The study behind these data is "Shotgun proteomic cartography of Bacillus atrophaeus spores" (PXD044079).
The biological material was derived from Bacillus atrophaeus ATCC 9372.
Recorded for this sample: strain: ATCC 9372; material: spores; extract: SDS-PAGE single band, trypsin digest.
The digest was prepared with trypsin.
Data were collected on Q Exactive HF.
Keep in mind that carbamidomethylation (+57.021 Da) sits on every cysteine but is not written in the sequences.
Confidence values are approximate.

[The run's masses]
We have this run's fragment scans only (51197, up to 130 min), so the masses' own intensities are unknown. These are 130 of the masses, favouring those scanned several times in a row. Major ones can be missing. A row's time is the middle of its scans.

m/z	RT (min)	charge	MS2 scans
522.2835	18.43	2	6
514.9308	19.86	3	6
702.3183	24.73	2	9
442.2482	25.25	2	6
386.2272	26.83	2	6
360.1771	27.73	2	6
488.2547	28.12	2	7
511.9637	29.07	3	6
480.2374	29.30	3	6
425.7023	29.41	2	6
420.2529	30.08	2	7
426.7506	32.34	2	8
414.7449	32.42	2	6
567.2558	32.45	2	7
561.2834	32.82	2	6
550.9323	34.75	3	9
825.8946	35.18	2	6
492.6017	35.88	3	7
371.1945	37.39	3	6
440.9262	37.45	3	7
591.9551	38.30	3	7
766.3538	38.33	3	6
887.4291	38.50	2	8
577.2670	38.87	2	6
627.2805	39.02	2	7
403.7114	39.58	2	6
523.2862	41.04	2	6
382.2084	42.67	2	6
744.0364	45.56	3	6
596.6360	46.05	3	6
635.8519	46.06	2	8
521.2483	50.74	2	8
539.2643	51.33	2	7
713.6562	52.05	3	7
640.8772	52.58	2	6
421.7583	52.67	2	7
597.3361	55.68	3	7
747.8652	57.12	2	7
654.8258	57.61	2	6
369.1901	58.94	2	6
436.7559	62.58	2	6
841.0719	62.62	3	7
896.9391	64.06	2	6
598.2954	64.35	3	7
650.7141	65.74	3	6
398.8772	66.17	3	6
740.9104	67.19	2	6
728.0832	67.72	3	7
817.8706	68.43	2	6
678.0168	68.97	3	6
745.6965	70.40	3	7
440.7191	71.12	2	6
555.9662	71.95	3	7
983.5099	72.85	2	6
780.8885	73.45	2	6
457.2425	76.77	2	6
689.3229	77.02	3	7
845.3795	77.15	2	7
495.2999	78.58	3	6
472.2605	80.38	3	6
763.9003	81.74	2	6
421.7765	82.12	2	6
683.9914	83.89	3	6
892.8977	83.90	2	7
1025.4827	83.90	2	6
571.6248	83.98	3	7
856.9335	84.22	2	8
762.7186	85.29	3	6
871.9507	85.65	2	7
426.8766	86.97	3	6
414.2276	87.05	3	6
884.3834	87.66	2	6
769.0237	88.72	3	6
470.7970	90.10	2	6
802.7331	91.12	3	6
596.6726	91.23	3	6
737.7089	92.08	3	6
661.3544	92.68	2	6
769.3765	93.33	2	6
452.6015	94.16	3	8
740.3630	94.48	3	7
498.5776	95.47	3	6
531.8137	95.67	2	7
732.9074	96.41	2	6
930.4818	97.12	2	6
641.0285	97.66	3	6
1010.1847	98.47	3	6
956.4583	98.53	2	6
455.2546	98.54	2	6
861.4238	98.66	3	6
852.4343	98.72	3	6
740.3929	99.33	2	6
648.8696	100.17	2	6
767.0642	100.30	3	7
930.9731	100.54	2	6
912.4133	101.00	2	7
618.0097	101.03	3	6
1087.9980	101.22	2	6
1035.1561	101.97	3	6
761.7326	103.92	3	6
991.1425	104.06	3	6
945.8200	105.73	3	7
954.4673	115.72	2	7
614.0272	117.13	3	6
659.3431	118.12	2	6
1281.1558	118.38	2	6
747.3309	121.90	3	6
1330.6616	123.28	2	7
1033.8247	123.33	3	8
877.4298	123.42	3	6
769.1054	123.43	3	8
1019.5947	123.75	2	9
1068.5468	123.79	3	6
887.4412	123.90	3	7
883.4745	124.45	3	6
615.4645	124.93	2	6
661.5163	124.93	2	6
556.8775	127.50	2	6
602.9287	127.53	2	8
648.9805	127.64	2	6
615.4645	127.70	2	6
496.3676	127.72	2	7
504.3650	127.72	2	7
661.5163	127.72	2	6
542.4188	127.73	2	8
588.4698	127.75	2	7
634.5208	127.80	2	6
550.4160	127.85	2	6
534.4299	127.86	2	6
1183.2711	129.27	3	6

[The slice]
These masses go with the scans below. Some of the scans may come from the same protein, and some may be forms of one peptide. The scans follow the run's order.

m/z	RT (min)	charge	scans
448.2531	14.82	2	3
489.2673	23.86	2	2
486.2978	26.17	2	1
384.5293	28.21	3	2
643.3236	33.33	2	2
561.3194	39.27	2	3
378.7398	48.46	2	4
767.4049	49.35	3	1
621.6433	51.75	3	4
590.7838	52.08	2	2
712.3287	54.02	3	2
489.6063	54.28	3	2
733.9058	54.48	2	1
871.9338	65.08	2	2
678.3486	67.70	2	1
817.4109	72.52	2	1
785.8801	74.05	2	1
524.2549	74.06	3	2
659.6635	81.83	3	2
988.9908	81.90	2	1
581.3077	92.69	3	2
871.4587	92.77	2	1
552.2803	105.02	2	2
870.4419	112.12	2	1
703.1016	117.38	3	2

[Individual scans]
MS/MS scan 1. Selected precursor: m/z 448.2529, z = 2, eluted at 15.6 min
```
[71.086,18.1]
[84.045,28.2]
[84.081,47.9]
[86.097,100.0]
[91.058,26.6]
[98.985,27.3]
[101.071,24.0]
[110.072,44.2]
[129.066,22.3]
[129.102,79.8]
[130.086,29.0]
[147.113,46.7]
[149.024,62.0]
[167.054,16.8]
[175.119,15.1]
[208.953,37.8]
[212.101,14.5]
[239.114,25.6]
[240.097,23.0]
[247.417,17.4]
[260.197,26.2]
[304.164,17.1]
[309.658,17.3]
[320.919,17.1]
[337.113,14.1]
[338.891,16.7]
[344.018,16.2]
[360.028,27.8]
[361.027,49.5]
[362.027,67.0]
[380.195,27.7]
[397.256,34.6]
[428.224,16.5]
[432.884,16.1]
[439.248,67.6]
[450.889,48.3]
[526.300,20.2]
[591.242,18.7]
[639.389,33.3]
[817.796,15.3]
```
Suggested sequence: QQIEHIK, 0.99
Ion assignments: E-H2O immonium 84.045, K-NH3 immonium 84.081, L/I immonium 86.097, a1 101.071, H immonium 110.072, y1-H2O 129.102, y1-NH3 130.086, y1 147.113, b2-H2O 239.114, b2-NH3 240.097, y2 260.197, internal IEH 380.195, y3 397.256, precursor-H2O++ 439.248, y4 526.300, y5 639.389

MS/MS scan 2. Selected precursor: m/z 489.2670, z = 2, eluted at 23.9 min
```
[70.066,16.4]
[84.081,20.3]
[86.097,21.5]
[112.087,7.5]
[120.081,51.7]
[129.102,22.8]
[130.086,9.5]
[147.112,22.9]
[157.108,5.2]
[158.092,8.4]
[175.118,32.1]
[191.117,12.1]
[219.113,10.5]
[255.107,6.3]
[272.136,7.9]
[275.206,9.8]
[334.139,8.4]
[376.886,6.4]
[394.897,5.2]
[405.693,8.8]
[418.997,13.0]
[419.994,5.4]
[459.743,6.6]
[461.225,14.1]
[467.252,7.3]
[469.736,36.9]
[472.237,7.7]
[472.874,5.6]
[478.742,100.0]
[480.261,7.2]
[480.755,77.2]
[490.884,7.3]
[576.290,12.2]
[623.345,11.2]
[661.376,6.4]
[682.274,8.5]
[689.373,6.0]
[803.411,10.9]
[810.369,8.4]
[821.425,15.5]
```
Suggested sequence: RGFTNINR, 0.99
Ion assignments: L/I immonium 86.097, R-NH3 immonium 112.087, F immonium 120.081, y1-H2O 157.108, y1-NH3 158.092, y1 175.118, y2-NH3 272.136, precursor-H2O++ 480.261, precursor-NH3++ 480.755, b5 576.290, a6 661.376, b6 689.373, b7 803.411, y7 821.425

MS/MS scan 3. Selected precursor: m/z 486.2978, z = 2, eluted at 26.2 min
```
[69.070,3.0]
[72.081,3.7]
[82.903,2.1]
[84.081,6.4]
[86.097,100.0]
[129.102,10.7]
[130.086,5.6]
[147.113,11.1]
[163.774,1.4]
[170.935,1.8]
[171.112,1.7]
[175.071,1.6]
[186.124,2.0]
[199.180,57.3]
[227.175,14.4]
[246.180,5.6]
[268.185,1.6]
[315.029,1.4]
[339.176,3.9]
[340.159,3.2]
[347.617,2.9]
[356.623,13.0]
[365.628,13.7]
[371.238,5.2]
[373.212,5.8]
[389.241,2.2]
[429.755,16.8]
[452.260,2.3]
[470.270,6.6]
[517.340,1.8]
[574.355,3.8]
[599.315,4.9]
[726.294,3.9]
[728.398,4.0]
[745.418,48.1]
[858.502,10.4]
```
Suggested sequence: ILGNGKLEK, 0.99
Ion assignments: K-NH3 immonium 84.081, L/I immonium 86.097, y1-H2O 129.102, y1-NH3 130.086, y1 147.113, internal LG 171.112, internal GK 186.124, a2 199.180, b2 227.175, y7++ 373.212, y3 389.241, y8++ 429.755, y4 517.340, y5 574.355, y7-NH3 728.398, y7 745.418, y8 858.502

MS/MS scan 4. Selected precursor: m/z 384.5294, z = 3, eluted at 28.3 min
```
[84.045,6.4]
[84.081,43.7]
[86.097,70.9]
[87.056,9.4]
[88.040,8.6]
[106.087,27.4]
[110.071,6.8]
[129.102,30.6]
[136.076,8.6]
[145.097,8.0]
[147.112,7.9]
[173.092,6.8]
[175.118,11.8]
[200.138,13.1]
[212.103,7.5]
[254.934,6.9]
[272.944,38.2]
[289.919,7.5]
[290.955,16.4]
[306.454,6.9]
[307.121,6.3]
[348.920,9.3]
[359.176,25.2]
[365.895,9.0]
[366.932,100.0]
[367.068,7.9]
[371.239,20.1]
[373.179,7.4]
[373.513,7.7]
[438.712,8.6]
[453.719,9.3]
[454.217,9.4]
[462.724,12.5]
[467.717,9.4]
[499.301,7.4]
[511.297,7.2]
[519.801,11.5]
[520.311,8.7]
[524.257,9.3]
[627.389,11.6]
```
Suggested sequence: unknown

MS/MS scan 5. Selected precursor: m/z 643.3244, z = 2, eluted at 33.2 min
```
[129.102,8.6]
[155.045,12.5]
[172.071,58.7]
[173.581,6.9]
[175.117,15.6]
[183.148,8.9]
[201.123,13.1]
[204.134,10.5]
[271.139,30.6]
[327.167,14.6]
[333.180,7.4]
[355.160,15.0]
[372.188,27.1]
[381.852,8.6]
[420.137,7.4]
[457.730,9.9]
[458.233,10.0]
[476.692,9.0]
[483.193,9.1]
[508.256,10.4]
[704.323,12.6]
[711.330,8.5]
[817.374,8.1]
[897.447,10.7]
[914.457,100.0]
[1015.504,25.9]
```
Suggested sequence: GNVTPIQQDEGK, 0.99
Ion assignments: y1-H2O 129.102, b2-NH3 155.045, b2 172.071, internal VT 201.123, y2 204.134, b3 271.139, y3 333.180, b4-NH3 355.160, b4 372.188, y8++ 457.730, y8++ M+1 458.233, y9++ 508.256, y6 704.323, internal PIQQDE 711.330, y8 914.457, y9 1015.504

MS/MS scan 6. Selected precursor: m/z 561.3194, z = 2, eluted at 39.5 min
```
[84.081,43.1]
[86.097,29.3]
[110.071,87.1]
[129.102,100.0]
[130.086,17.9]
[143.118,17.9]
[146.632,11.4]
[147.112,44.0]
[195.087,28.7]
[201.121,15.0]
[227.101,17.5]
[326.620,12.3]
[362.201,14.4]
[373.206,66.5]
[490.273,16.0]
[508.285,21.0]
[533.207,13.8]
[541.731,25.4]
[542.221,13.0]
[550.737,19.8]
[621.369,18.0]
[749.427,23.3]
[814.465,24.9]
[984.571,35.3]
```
Suggested sequence: HGITVLQPEK, 0.99
Ion assignments: K-NH3 immonium 84.081, L/I immonium 86.097, H immonium 110.071, y1-H2O 129.102, y1-NH3 130.086, y1 147.112, b2 195.087, internal TV 201.121, internal PE 227.101, y3 373.206, b5-H2O 490.273, b5 508.285, b6 621.369, b7 749.427, y7 814.465, y9 984.571

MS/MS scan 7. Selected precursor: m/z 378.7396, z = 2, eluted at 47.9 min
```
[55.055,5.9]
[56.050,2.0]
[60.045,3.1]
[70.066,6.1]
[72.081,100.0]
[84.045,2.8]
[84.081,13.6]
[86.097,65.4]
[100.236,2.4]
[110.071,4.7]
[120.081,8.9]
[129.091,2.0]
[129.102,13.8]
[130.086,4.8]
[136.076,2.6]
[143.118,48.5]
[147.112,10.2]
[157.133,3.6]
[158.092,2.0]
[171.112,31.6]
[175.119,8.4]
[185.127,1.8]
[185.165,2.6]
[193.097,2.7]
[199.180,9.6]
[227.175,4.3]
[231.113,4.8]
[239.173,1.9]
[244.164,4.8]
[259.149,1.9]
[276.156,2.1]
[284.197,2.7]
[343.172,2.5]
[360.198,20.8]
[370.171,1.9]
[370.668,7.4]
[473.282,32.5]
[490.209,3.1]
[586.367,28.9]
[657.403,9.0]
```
Suggested sequence: VALLNAR, 0.99
Ion assignments: V immonium 72.081, L/I immonium 86.097, a2 143.118, internal AL-CO 157.133, y1-NH3 158.092, b2 171.112, y1 175.119, internal AL 185.127, internal LL-CO 199.180, internal LL 227.175, b3 284.197, y3-NH3 343.172, y3 360.198, y4 473.282, y5 586.367, y6 657.403

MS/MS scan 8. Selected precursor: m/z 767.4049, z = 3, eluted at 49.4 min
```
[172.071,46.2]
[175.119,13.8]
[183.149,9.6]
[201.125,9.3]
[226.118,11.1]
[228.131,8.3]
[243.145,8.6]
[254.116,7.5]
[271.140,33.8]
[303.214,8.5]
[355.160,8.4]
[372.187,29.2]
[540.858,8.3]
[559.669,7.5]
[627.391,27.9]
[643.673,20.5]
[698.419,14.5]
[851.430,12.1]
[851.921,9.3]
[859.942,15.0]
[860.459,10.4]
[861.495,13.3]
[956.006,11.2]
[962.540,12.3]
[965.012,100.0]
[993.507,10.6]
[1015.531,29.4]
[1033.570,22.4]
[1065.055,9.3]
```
Against scan 5, this peptide measures about 1014.56 Da heavier. Shared peaks include scan 5's b2, b3 and b4. Moved by the same mass, divided by the ion's charge: scan 5's y8++ to 965.012 (y17++ here), y9++ to 1015.531 (y18++ here).
Suggested sequence: GNVTPIQQDEGKATYAPNIKR, 0.99
Ion assignments: b2 172.071, y1 175.119, internal VT 201.125, a3 243.145, b3-NH3 254.116, b3 271.140, y2 303.214, b4-NH3 355.160, b4 372.187, y5 627.391, y15-NH3++ 851.430, y15++ 859.942, y7 861.495, y17-H2O++ 956.006, y8 962.540, y17++ 965.012, y18++ 1015.531, y9 1033.570

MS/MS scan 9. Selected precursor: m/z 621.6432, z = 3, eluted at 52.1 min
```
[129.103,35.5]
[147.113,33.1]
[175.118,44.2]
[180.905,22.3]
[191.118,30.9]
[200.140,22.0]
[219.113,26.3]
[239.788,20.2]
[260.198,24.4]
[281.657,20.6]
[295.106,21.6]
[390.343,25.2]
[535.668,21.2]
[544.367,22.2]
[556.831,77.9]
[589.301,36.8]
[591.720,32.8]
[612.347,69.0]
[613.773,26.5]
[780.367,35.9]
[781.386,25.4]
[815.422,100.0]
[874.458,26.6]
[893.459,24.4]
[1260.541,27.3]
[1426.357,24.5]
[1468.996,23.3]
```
Suggested sequence: no confident match

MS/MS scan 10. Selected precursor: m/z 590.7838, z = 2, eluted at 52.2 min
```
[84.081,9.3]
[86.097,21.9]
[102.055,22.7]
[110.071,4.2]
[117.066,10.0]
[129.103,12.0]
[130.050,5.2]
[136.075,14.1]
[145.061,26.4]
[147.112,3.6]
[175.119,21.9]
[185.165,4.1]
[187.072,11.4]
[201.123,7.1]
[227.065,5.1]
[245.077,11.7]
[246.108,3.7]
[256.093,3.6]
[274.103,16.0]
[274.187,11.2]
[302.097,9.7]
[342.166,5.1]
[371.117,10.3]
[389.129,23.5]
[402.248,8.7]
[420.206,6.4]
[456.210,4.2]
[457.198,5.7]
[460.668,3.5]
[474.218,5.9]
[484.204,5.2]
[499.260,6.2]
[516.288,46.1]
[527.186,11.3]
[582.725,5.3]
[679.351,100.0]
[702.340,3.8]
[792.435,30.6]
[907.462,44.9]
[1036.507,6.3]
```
Suggested sequence: SGEDLYNQVR, 0.99
Ion assignments: L/I immonium 86.097, E immonium 102.055, a2 117.066, Y immonium 136.075, b2 145.061, y1 175.119, internal GE 187.072, internal ED-H2O 227.065, internal ED 245.077, a3 246.108, b3-H2O 256.093, b3 274.103, y2 274.187, internal GED 302.097, b4-H2O 371.117, b4 389.129, y3 402.248, b5-H2O 484.204, y4-NH3 499.260, y4 516.288, y5 679.351, y6 792.435, y7 907.462, y8 1036.507

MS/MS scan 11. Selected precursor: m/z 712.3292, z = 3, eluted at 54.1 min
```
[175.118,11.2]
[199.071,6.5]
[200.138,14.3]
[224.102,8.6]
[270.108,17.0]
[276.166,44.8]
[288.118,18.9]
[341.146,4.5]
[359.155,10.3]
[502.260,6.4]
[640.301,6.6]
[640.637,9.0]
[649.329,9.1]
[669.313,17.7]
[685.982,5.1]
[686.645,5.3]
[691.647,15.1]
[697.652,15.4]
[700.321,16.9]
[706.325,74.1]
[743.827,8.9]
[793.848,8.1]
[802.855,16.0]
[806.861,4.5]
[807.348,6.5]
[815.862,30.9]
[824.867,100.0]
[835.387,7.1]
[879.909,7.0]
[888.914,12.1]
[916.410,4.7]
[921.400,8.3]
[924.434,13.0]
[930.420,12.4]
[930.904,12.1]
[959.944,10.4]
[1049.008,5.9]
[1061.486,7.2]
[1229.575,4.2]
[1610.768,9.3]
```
Suggested sequence: none found

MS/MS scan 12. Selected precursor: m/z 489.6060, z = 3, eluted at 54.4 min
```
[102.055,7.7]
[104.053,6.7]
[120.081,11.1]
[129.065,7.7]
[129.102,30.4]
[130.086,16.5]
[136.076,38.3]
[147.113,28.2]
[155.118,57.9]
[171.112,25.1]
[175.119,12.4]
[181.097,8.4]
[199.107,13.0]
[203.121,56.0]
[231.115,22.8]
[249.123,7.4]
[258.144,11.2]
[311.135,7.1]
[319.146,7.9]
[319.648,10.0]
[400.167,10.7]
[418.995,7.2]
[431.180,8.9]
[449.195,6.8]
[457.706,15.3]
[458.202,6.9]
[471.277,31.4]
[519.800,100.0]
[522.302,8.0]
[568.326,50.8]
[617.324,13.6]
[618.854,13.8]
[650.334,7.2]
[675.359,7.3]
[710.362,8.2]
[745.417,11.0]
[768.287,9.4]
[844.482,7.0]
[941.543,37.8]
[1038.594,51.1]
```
Suggested sequence: VMTPPPVKEEALR, 0.99
Ion assignments: E immonium 102.055, M immonium 104.053, internal TP-CO 171.112, y1 175.119, internal TP-H2O 181.097, internal TP 199.107, a2 203.121, b2 231.115, internal KE 258.144, y8++ 471.277, y9++ 519.800, y10++ 568.326, y5 617.324, y11++ 618.854, y12-H2O++ 675.359, y6 745.417, y7 844.482, y8 941.543, y9 1038.594

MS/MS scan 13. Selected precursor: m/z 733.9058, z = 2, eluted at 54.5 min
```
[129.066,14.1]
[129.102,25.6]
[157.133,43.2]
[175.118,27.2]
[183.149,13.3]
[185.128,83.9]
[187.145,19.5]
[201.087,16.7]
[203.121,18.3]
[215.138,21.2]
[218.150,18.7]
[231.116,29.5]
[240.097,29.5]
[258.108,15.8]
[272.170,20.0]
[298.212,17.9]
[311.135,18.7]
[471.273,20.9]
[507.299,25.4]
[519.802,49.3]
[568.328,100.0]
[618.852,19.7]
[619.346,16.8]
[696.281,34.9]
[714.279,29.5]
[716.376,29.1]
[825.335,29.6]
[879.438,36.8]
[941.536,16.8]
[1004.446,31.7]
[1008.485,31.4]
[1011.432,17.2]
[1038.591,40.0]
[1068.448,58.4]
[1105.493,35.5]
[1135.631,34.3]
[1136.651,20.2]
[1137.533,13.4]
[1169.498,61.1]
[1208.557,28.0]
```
Same neutral mass as scan 12, in a different charge state and at about the same time. The peaks in common include scan 12's b2, y1, y8, y8++, y9, y9++, y10++ and y11++.
Suggested sequence: VMTPPPVKEEALR, 0.90
Ion assignments: y1 175.118, a2 203.121, b2 231.116, y8++ 471.273, y9++ 519.802, y10++ 568.328, y11++ 618.852, y8 941.536, y9 1038.591, y10 1135.631
Probably co-isolated: IAITGSVESM(+15.99)EDAK, charge 2, m/z 733.86; its peaks: b2 185.128, y2 218.150, b3 298.212, y6 696.281, y9 1011.432, y10 1068.448, y11 1169.498

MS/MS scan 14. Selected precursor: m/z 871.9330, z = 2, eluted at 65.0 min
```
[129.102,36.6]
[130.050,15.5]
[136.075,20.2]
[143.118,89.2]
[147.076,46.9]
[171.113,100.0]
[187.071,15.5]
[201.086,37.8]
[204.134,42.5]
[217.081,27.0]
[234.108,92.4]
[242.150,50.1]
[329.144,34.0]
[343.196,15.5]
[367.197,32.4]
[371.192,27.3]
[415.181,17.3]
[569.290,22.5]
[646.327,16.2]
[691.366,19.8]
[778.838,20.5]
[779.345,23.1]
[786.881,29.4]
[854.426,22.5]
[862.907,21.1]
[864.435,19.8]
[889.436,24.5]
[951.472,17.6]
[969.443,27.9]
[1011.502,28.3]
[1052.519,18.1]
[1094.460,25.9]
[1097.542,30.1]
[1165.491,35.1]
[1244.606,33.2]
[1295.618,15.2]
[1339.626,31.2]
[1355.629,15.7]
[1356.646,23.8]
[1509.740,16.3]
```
Suggested sequence: AVAEQFKDYKDTLSQ, 0.99
Ion assignments: y1-NH3 130.050, Y immonium 136.075, a2 143.118, y1 147.076, b2 171.113, internal AE 201.086, y2-NH3 217.081, y2 234.108, b3 242.150, internal AEQ 329.144, a4 343.196, b4 371.192, b6 646.327, y6 691.366, y13++ 786.881, y7 854.426, b8 889.436, y8 969.443, b9 1052.519, y9 1097.542, y10 1244.606, b11 1295.618, y11-NH3 1355.629, b13 1509.740

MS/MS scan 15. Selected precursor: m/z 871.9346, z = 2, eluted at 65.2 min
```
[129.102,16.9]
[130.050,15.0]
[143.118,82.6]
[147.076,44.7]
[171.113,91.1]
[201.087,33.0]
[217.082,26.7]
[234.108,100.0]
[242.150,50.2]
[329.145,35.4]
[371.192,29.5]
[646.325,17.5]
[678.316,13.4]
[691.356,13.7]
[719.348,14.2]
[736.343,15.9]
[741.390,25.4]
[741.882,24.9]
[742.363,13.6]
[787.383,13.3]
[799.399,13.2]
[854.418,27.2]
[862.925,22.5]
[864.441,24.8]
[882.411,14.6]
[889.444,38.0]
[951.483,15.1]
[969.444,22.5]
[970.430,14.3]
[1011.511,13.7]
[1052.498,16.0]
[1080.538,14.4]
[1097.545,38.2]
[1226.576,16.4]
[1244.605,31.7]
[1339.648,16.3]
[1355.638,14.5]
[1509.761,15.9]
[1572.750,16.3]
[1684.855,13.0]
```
Same precursor as scan 14 and at about the same time. The peaks in common include that scan's b13, y1, y2, y6, y7, y8, y9 and y10.
Suggested sequence: AVAEQFKDYKDTLSQ, 0.99
Ion assignments: y1-NH3 130.050, a2 143.118, y1 147.076, b2 171.113, internal AE 201.087, y2-NH3 217.082, y2 234.108, b3 242.150, internal AEQ 329.145, b4 371.192, b6 646.325, y11-NH3++ 678.316, y6 691.356, y12-H2O++ 742.363, y7 854.418, precursor-H2O++ 862.925, b8 889.444, y8 969.444, b9 1052.498, y9-NH3 1080.538, y9 1097.545, y10 1244.605, y11-NH3 1355.638, b13 1509.761, y13 1572.750

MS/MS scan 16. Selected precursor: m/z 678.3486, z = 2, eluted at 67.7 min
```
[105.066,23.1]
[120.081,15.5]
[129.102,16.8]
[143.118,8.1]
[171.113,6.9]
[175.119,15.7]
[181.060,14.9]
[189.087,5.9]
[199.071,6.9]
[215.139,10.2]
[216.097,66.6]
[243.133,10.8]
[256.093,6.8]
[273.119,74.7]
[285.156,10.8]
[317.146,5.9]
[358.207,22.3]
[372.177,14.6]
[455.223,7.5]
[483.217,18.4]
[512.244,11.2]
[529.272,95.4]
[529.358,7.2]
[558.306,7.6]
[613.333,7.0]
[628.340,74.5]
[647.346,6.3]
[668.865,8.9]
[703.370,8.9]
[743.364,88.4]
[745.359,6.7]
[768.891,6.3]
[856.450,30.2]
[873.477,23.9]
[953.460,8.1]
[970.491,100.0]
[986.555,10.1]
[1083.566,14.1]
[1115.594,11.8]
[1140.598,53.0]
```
Suggested sequence: SQGINIDVPQER, 0.99
Ion assignments: internal GI-CO 143.118, internal GI 171.113, y1 175.119, b2-NH3 199.071, b2 216.097, b3-NH3 256.093, b3 273.119, internal GIN 285.156, b5-NH3 483.217, y4-NH3 512.244, y4 529.272, b6 613.333, y5 628.340, y6 743.364, y7 856.450, y8-NH3 953.460, y8 970.491, y10 1140.598

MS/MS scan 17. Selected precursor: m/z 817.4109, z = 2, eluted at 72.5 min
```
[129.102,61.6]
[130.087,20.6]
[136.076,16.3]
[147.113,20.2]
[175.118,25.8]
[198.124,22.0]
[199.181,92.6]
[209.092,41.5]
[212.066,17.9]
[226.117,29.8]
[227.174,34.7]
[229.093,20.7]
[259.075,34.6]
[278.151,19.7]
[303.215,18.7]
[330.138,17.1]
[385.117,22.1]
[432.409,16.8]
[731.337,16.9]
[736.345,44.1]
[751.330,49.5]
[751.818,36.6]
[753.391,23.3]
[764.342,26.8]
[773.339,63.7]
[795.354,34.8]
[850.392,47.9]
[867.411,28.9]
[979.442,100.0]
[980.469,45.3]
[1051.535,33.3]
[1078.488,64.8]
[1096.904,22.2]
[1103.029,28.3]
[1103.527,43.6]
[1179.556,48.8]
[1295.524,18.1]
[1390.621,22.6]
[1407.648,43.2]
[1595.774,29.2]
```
Suggested sequence: LINNTVENTDEIMK, 0.99
Ion assignments: y1-H2O 129.102, y1-NH3 130.087, y1 147.113, a2 199.181, b2 227.174, y2 278.151, internal NNT 330.138, y6 736.345, y7 850.392, y8 979.442, y9 1078.488, y10 1179.556, y12-NH3 1390.621, y12 1407.648

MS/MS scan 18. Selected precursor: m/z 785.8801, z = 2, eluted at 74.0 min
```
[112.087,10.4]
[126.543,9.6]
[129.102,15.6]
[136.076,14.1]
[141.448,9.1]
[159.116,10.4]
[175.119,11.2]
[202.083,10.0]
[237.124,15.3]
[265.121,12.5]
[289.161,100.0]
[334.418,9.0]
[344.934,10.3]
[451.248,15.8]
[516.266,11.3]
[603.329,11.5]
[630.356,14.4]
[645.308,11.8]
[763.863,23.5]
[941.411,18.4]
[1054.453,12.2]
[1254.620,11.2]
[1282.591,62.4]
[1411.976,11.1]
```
Suggested sequence: TYFEERDLIDGGR, 0.90
Ion assignments: R-NH3 immonium 112.087, Y immonium 136.076, y1 175.119, a2 237.124, b2 265.121, y3 289.161, y8++ 451.248, y6 630.356, y11-NH3++ 645.308, b7 941.411, b10 1282.591

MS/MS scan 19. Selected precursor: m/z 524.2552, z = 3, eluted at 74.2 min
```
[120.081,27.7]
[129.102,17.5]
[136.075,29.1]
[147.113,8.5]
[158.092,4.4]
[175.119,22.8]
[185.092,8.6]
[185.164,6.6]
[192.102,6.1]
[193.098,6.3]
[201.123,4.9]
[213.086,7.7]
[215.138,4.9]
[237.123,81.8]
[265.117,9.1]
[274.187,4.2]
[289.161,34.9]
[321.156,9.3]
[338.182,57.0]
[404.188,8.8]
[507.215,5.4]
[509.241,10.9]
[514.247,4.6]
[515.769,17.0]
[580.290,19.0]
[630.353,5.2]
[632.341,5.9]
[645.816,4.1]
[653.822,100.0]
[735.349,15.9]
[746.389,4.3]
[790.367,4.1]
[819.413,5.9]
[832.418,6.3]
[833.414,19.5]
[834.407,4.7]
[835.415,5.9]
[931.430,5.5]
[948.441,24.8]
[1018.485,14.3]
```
The same neutral mass as scan 18, in a different charge state and at about the same time. The peaks in common include scan 18's b2, y1, y3 and y6.
Suggested sequence: TYFEERDLIDGGR, 0.99
Ion assignments: F immonium 120.081, Y immonium 136.075, y1-NH3 158.092, y1 175.119, a2 237.123, b2 265.117, y3 289.161, y4 404.188, y9++ 515.769, y10++ 580.290, y6 630.353, y11++ 653.822, y12++ 735.349

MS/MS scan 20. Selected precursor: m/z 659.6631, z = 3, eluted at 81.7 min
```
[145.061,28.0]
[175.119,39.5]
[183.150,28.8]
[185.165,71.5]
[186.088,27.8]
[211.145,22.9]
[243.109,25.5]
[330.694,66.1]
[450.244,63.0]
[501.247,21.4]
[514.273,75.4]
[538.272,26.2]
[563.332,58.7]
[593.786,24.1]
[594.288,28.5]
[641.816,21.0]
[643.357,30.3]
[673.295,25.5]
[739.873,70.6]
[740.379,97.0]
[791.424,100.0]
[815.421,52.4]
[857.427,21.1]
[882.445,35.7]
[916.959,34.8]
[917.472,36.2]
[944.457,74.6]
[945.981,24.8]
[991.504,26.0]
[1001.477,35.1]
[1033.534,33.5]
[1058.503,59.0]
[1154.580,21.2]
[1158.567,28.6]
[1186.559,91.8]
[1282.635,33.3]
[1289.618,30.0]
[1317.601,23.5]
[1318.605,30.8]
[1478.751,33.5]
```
Suggested sequence: SGGGVRPGFEGGQMPLFQR, 0.99
Ion assignments: b2 145.061, y1 175.119, internal PL-CO 183.150, internal GQ 186.088, internal PL 211.145, internal GGQ 243.109, y5++ 330.694, y3 450.244, b11++ 501.247, b6 514.273, y4 563.332, b13++ 593.786, b13++ M+1 594.288, y5-NH3 643.357, y6 791.424, b9 815.421, y17++ 916.959, b10 944.457, b11 1001.477, y9 1033.534, b12 1058.503, a13 1158.567, b13 1186.559, b14 1317.601, b14 M+1 1318.605

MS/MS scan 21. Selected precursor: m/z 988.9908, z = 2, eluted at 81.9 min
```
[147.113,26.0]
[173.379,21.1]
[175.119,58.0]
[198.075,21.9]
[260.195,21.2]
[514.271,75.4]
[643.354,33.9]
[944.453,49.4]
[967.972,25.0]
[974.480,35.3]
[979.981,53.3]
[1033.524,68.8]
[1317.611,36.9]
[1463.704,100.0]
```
The same neutral mass as scan 20, at another charge and at about the same time. The peaks in common include that scan's b6, b10, b14, y1 and y9.
Suggested sequence: SGGGVRPGFEGGQMPLFQR, 0.60; else something unlisted, 0.40
Ion assignments: y1 175.119, b6 514.271, y5-NH3 643.354, b10 944.453, precursor-H2O++ 979.981, y9 1033.524, b14 1317.611, y13 1463.704

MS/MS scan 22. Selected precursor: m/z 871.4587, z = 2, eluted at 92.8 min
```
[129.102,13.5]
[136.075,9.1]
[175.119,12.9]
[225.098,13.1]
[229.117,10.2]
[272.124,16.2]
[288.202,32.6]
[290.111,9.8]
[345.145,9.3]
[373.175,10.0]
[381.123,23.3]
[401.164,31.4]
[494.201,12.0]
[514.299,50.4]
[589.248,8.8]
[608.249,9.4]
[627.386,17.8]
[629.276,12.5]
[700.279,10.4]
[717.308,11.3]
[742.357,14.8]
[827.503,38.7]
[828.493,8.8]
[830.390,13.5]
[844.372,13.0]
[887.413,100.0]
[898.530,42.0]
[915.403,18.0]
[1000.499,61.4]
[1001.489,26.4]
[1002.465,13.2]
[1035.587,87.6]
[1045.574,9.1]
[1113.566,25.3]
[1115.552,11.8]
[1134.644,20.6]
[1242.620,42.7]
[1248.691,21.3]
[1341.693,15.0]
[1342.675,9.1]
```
Suggested sequence: YGCINVHASLLPELR, 0.99
Ion assignments: Y immonium 136.075, y1 175.119, y2 288.202, b3 381.123, b4 494.201, y4 514.299, b5 608.249, y5 627.386, y7 827.503, b7 844.372, a8 887.413, y8 898.530, b8 915.403, b9 1002.465, y9 1035.587, b10 1115.552, y10 1134.644, y11 1248.691

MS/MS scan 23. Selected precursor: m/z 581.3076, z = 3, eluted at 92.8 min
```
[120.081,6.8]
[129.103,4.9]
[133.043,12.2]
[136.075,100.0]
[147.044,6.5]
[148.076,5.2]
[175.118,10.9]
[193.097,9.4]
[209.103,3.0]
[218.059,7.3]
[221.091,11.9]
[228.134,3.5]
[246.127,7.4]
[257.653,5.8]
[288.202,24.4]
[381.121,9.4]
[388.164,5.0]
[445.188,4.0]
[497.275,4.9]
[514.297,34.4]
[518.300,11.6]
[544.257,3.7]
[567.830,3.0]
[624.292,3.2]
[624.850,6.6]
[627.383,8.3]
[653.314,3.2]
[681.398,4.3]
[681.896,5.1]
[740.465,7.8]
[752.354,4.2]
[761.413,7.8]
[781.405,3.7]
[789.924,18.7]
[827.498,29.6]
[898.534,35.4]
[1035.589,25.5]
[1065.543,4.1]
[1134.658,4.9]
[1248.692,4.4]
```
Same neutral mass as scan 22, at another charge and at about the same time. Recurring here: scan 22's y1, y2, y4, y5, y7, y8, y9 and y10.
Suggested sequence: YGCINVHASLLPELR, 0.99
Ion assignments: C(cam) immonium 133.043, Y immonium 136.075, y1 175.118, a2 193.097, internal HA 209.103, internal GC 218.059, b2 221.091, internal IN 228.134, y4++ 257.653, y2 288.202, b3 381.121, internal CIN 388.164, internal GCIN 445.188, y4-NH3 497.275, y4 514.297, y9++ 518.300, y10++ 567.830, y11++ 624.850, y5 627.383, y12++ 681.398, y12++ M+1 681.896, y6 740.465, y13++ 761.413, y14-NH3++ 781.405, y14++ 789.924, y7 827.498, y8 898.534, y9 1035.589, y10 1134.658

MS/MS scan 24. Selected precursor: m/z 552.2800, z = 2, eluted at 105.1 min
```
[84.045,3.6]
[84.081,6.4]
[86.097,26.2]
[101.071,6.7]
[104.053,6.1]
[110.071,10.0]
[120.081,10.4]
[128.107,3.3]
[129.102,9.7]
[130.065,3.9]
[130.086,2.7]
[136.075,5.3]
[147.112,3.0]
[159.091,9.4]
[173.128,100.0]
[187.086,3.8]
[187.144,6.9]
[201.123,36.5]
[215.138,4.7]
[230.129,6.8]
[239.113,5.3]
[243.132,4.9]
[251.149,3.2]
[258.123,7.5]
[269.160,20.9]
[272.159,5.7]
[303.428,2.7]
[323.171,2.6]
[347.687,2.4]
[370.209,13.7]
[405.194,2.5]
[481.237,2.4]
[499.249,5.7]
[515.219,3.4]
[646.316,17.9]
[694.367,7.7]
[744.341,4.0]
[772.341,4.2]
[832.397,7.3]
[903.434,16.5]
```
Suggested sequence: TVAWFETHL, 0.99
Ion assignments: E-H2O immonium 84.045, L/I immonium 86.097, H immonium 110.071, F immonium 120.081, W immonium 159.091, a2 173.128, b2 201.123, internal AW-CO 230.129, internal TH 239.113, y2-H2O 251.149, internal AW 258.123, y2 269.160, b3 272.159, y3 370.209, internal AWF 405.194, y4-H2O 481.237, y4 499.249, y5 646.316, y6 832.397, y7 903.434

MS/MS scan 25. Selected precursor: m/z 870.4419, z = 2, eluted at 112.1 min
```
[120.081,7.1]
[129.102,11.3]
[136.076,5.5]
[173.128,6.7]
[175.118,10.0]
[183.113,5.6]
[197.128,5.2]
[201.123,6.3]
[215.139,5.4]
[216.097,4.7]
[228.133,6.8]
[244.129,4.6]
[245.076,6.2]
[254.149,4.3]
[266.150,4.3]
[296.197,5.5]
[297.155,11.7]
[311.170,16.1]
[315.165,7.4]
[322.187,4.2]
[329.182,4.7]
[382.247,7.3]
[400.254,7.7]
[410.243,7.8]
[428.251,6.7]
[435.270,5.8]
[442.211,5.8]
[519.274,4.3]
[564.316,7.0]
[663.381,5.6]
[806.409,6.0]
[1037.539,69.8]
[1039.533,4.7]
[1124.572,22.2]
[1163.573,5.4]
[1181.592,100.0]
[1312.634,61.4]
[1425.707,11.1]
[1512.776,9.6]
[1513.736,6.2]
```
Suggested sequence: AGVSLMGSPNYVELFR, 0.99
Ion assignments: F immonium 120.081, Y immonium 136.076, internal SL-CO 173.128, y1 175.118, internal SL-H2O 183.113, internal SL 201.123, b3 228.133, internal GVS 244.129, b4-H2O 297.155, b4 315.165, y2 322.187, a5 400.254, b5-H2O 410.243, b5 428.251, y3 435.270, y8++ 519.274, y4 564.316, y5 663.381, y14++ 806.409, y8 1037.539, y9 1124.572, y10-H2O 1163.573, y10 1181.592, y11 1312.634, y12 1425.707

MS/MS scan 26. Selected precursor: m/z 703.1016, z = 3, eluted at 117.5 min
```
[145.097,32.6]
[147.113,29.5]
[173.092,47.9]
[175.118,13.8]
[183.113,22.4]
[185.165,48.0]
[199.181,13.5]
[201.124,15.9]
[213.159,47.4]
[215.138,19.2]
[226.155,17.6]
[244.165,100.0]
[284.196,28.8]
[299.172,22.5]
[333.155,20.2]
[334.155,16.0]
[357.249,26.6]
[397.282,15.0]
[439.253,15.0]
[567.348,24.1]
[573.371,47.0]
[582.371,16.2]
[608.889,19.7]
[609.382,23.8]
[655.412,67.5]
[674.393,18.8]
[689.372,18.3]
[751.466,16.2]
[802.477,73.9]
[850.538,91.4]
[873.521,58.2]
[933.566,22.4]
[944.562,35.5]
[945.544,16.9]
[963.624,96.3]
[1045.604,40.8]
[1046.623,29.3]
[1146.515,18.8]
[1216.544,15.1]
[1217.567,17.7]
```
Suggested sequence: VLALKPDLIVTAAFGQILPK, 0.99
Ion assignments: internal TA-CO 145.097, y1 147.113, internal TA 173.092, internal VT-H2O 183.113, a2 185.165, internal VT 201.124, b2 213.159, y2-H2O 226.155, y2 244.165, b3 284.196, internal GQI 299.172, internal FGQ 333.155, y3 357.249, b4 397.282, internal PDLI 439.253, b11-H2O++ 573.371, b11++ 582.371, b12-H2O++ 608.889, b12-NH3++ 609.382, y6 655.412, y7 802.477, b8 850.538, y8 873.521, y9 944.562, b9 963.624, y10 1045.604

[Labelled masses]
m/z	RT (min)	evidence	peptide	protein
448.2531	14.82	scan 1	QQIEHIK	Hydrolase (A0ABM5LUK3)
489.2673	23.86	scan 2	RGFTNINR	rplO
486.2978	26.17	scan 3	ILGNGKLEK	rplO
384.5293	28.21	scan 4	unassigned	-
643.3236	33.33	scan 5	GNVTPIQQDEGK	fmt
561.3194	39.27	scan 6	HGITVLQPEK	fmt
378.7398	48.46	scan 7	VALLNAR	azoR
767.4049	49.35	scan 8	GNVTPIQQDEGKATYAPNIKR	fmt
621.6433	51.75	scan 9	unassigned	-
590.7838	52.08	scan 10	SGEDLYNQVR	fmt
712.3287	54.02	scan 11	unassigned	-
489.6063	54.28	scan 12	VMTPPPVKEEALR	fmt
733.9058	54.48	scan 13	VMTPPPVKEEALR	fmt
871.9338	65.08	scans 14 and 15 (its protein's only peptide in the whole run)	AVAEQFKDYKDTLSQ	Uncharacterized protein (A0ABN3ZHI6) (rests on one peptide)
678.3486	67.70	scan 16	SQGINIDVPQER	Hydrolase (A0ABM5LUK3)
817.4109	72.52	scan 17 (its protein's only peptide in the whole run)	LINNTVENTDEIMK	Aromatic acid exporter family protein (A0ABN3Z7E1) (rests on one peptide)
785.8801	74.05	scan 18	TYFEERDLIDGGR	Hydrolase (A0ABM5LUK3)
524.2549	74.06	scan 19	TYFEERDLIDGGR	Hydrolase (A0ABM5LUK3)
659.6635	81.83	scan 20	SGGGVRPGFEGGQMPLFQR	rplO
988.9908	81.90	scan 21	SGGGVRPGFEGGQMPLFQR (uncertain)	rplO, if the peptide is right
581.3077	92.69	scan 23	YGCINVHASLLPELR	fmt
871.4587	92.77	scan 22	YGCINVHASLLPELR	fmt
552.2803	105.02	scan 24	TVAWFETHL	Hydrolase (A0ABM5LUK3)
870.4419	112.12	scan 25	AGVSLMGSPNYVELFR	Hydrolase (A0ABM5LUK3)
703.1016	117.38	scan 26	VLALKPDLIVTAAFGQILPK	fmt

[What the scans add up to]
- Scans 1, 16, 18, 19, 24 and 25: 5 peptides of Hydrolase (BATR1942_03200, A0ABM5LUK3). These scans cover residues 97-109, 134-168 and 247-255 of its 255 residues.
- Scans 2, 3 and 20: 3 peptides of Large ribosomal subunit protein uL15 (rplO, A0ABN3ZFF4). These scans cover residues 42-60, 64-71 and 111-119 of its 146 residues. Scan 21 may belong here too.
- Scans 5, 6, 8, 10, 12, 13, 22, 23 and 26: 7 peptides of Methionyl-tRNA formyltransferase (fmt, A0ABM5LW81). These scans cover residues 43-65, 75-94, 102-116, 187-207 and 217-226 of its 317 residues.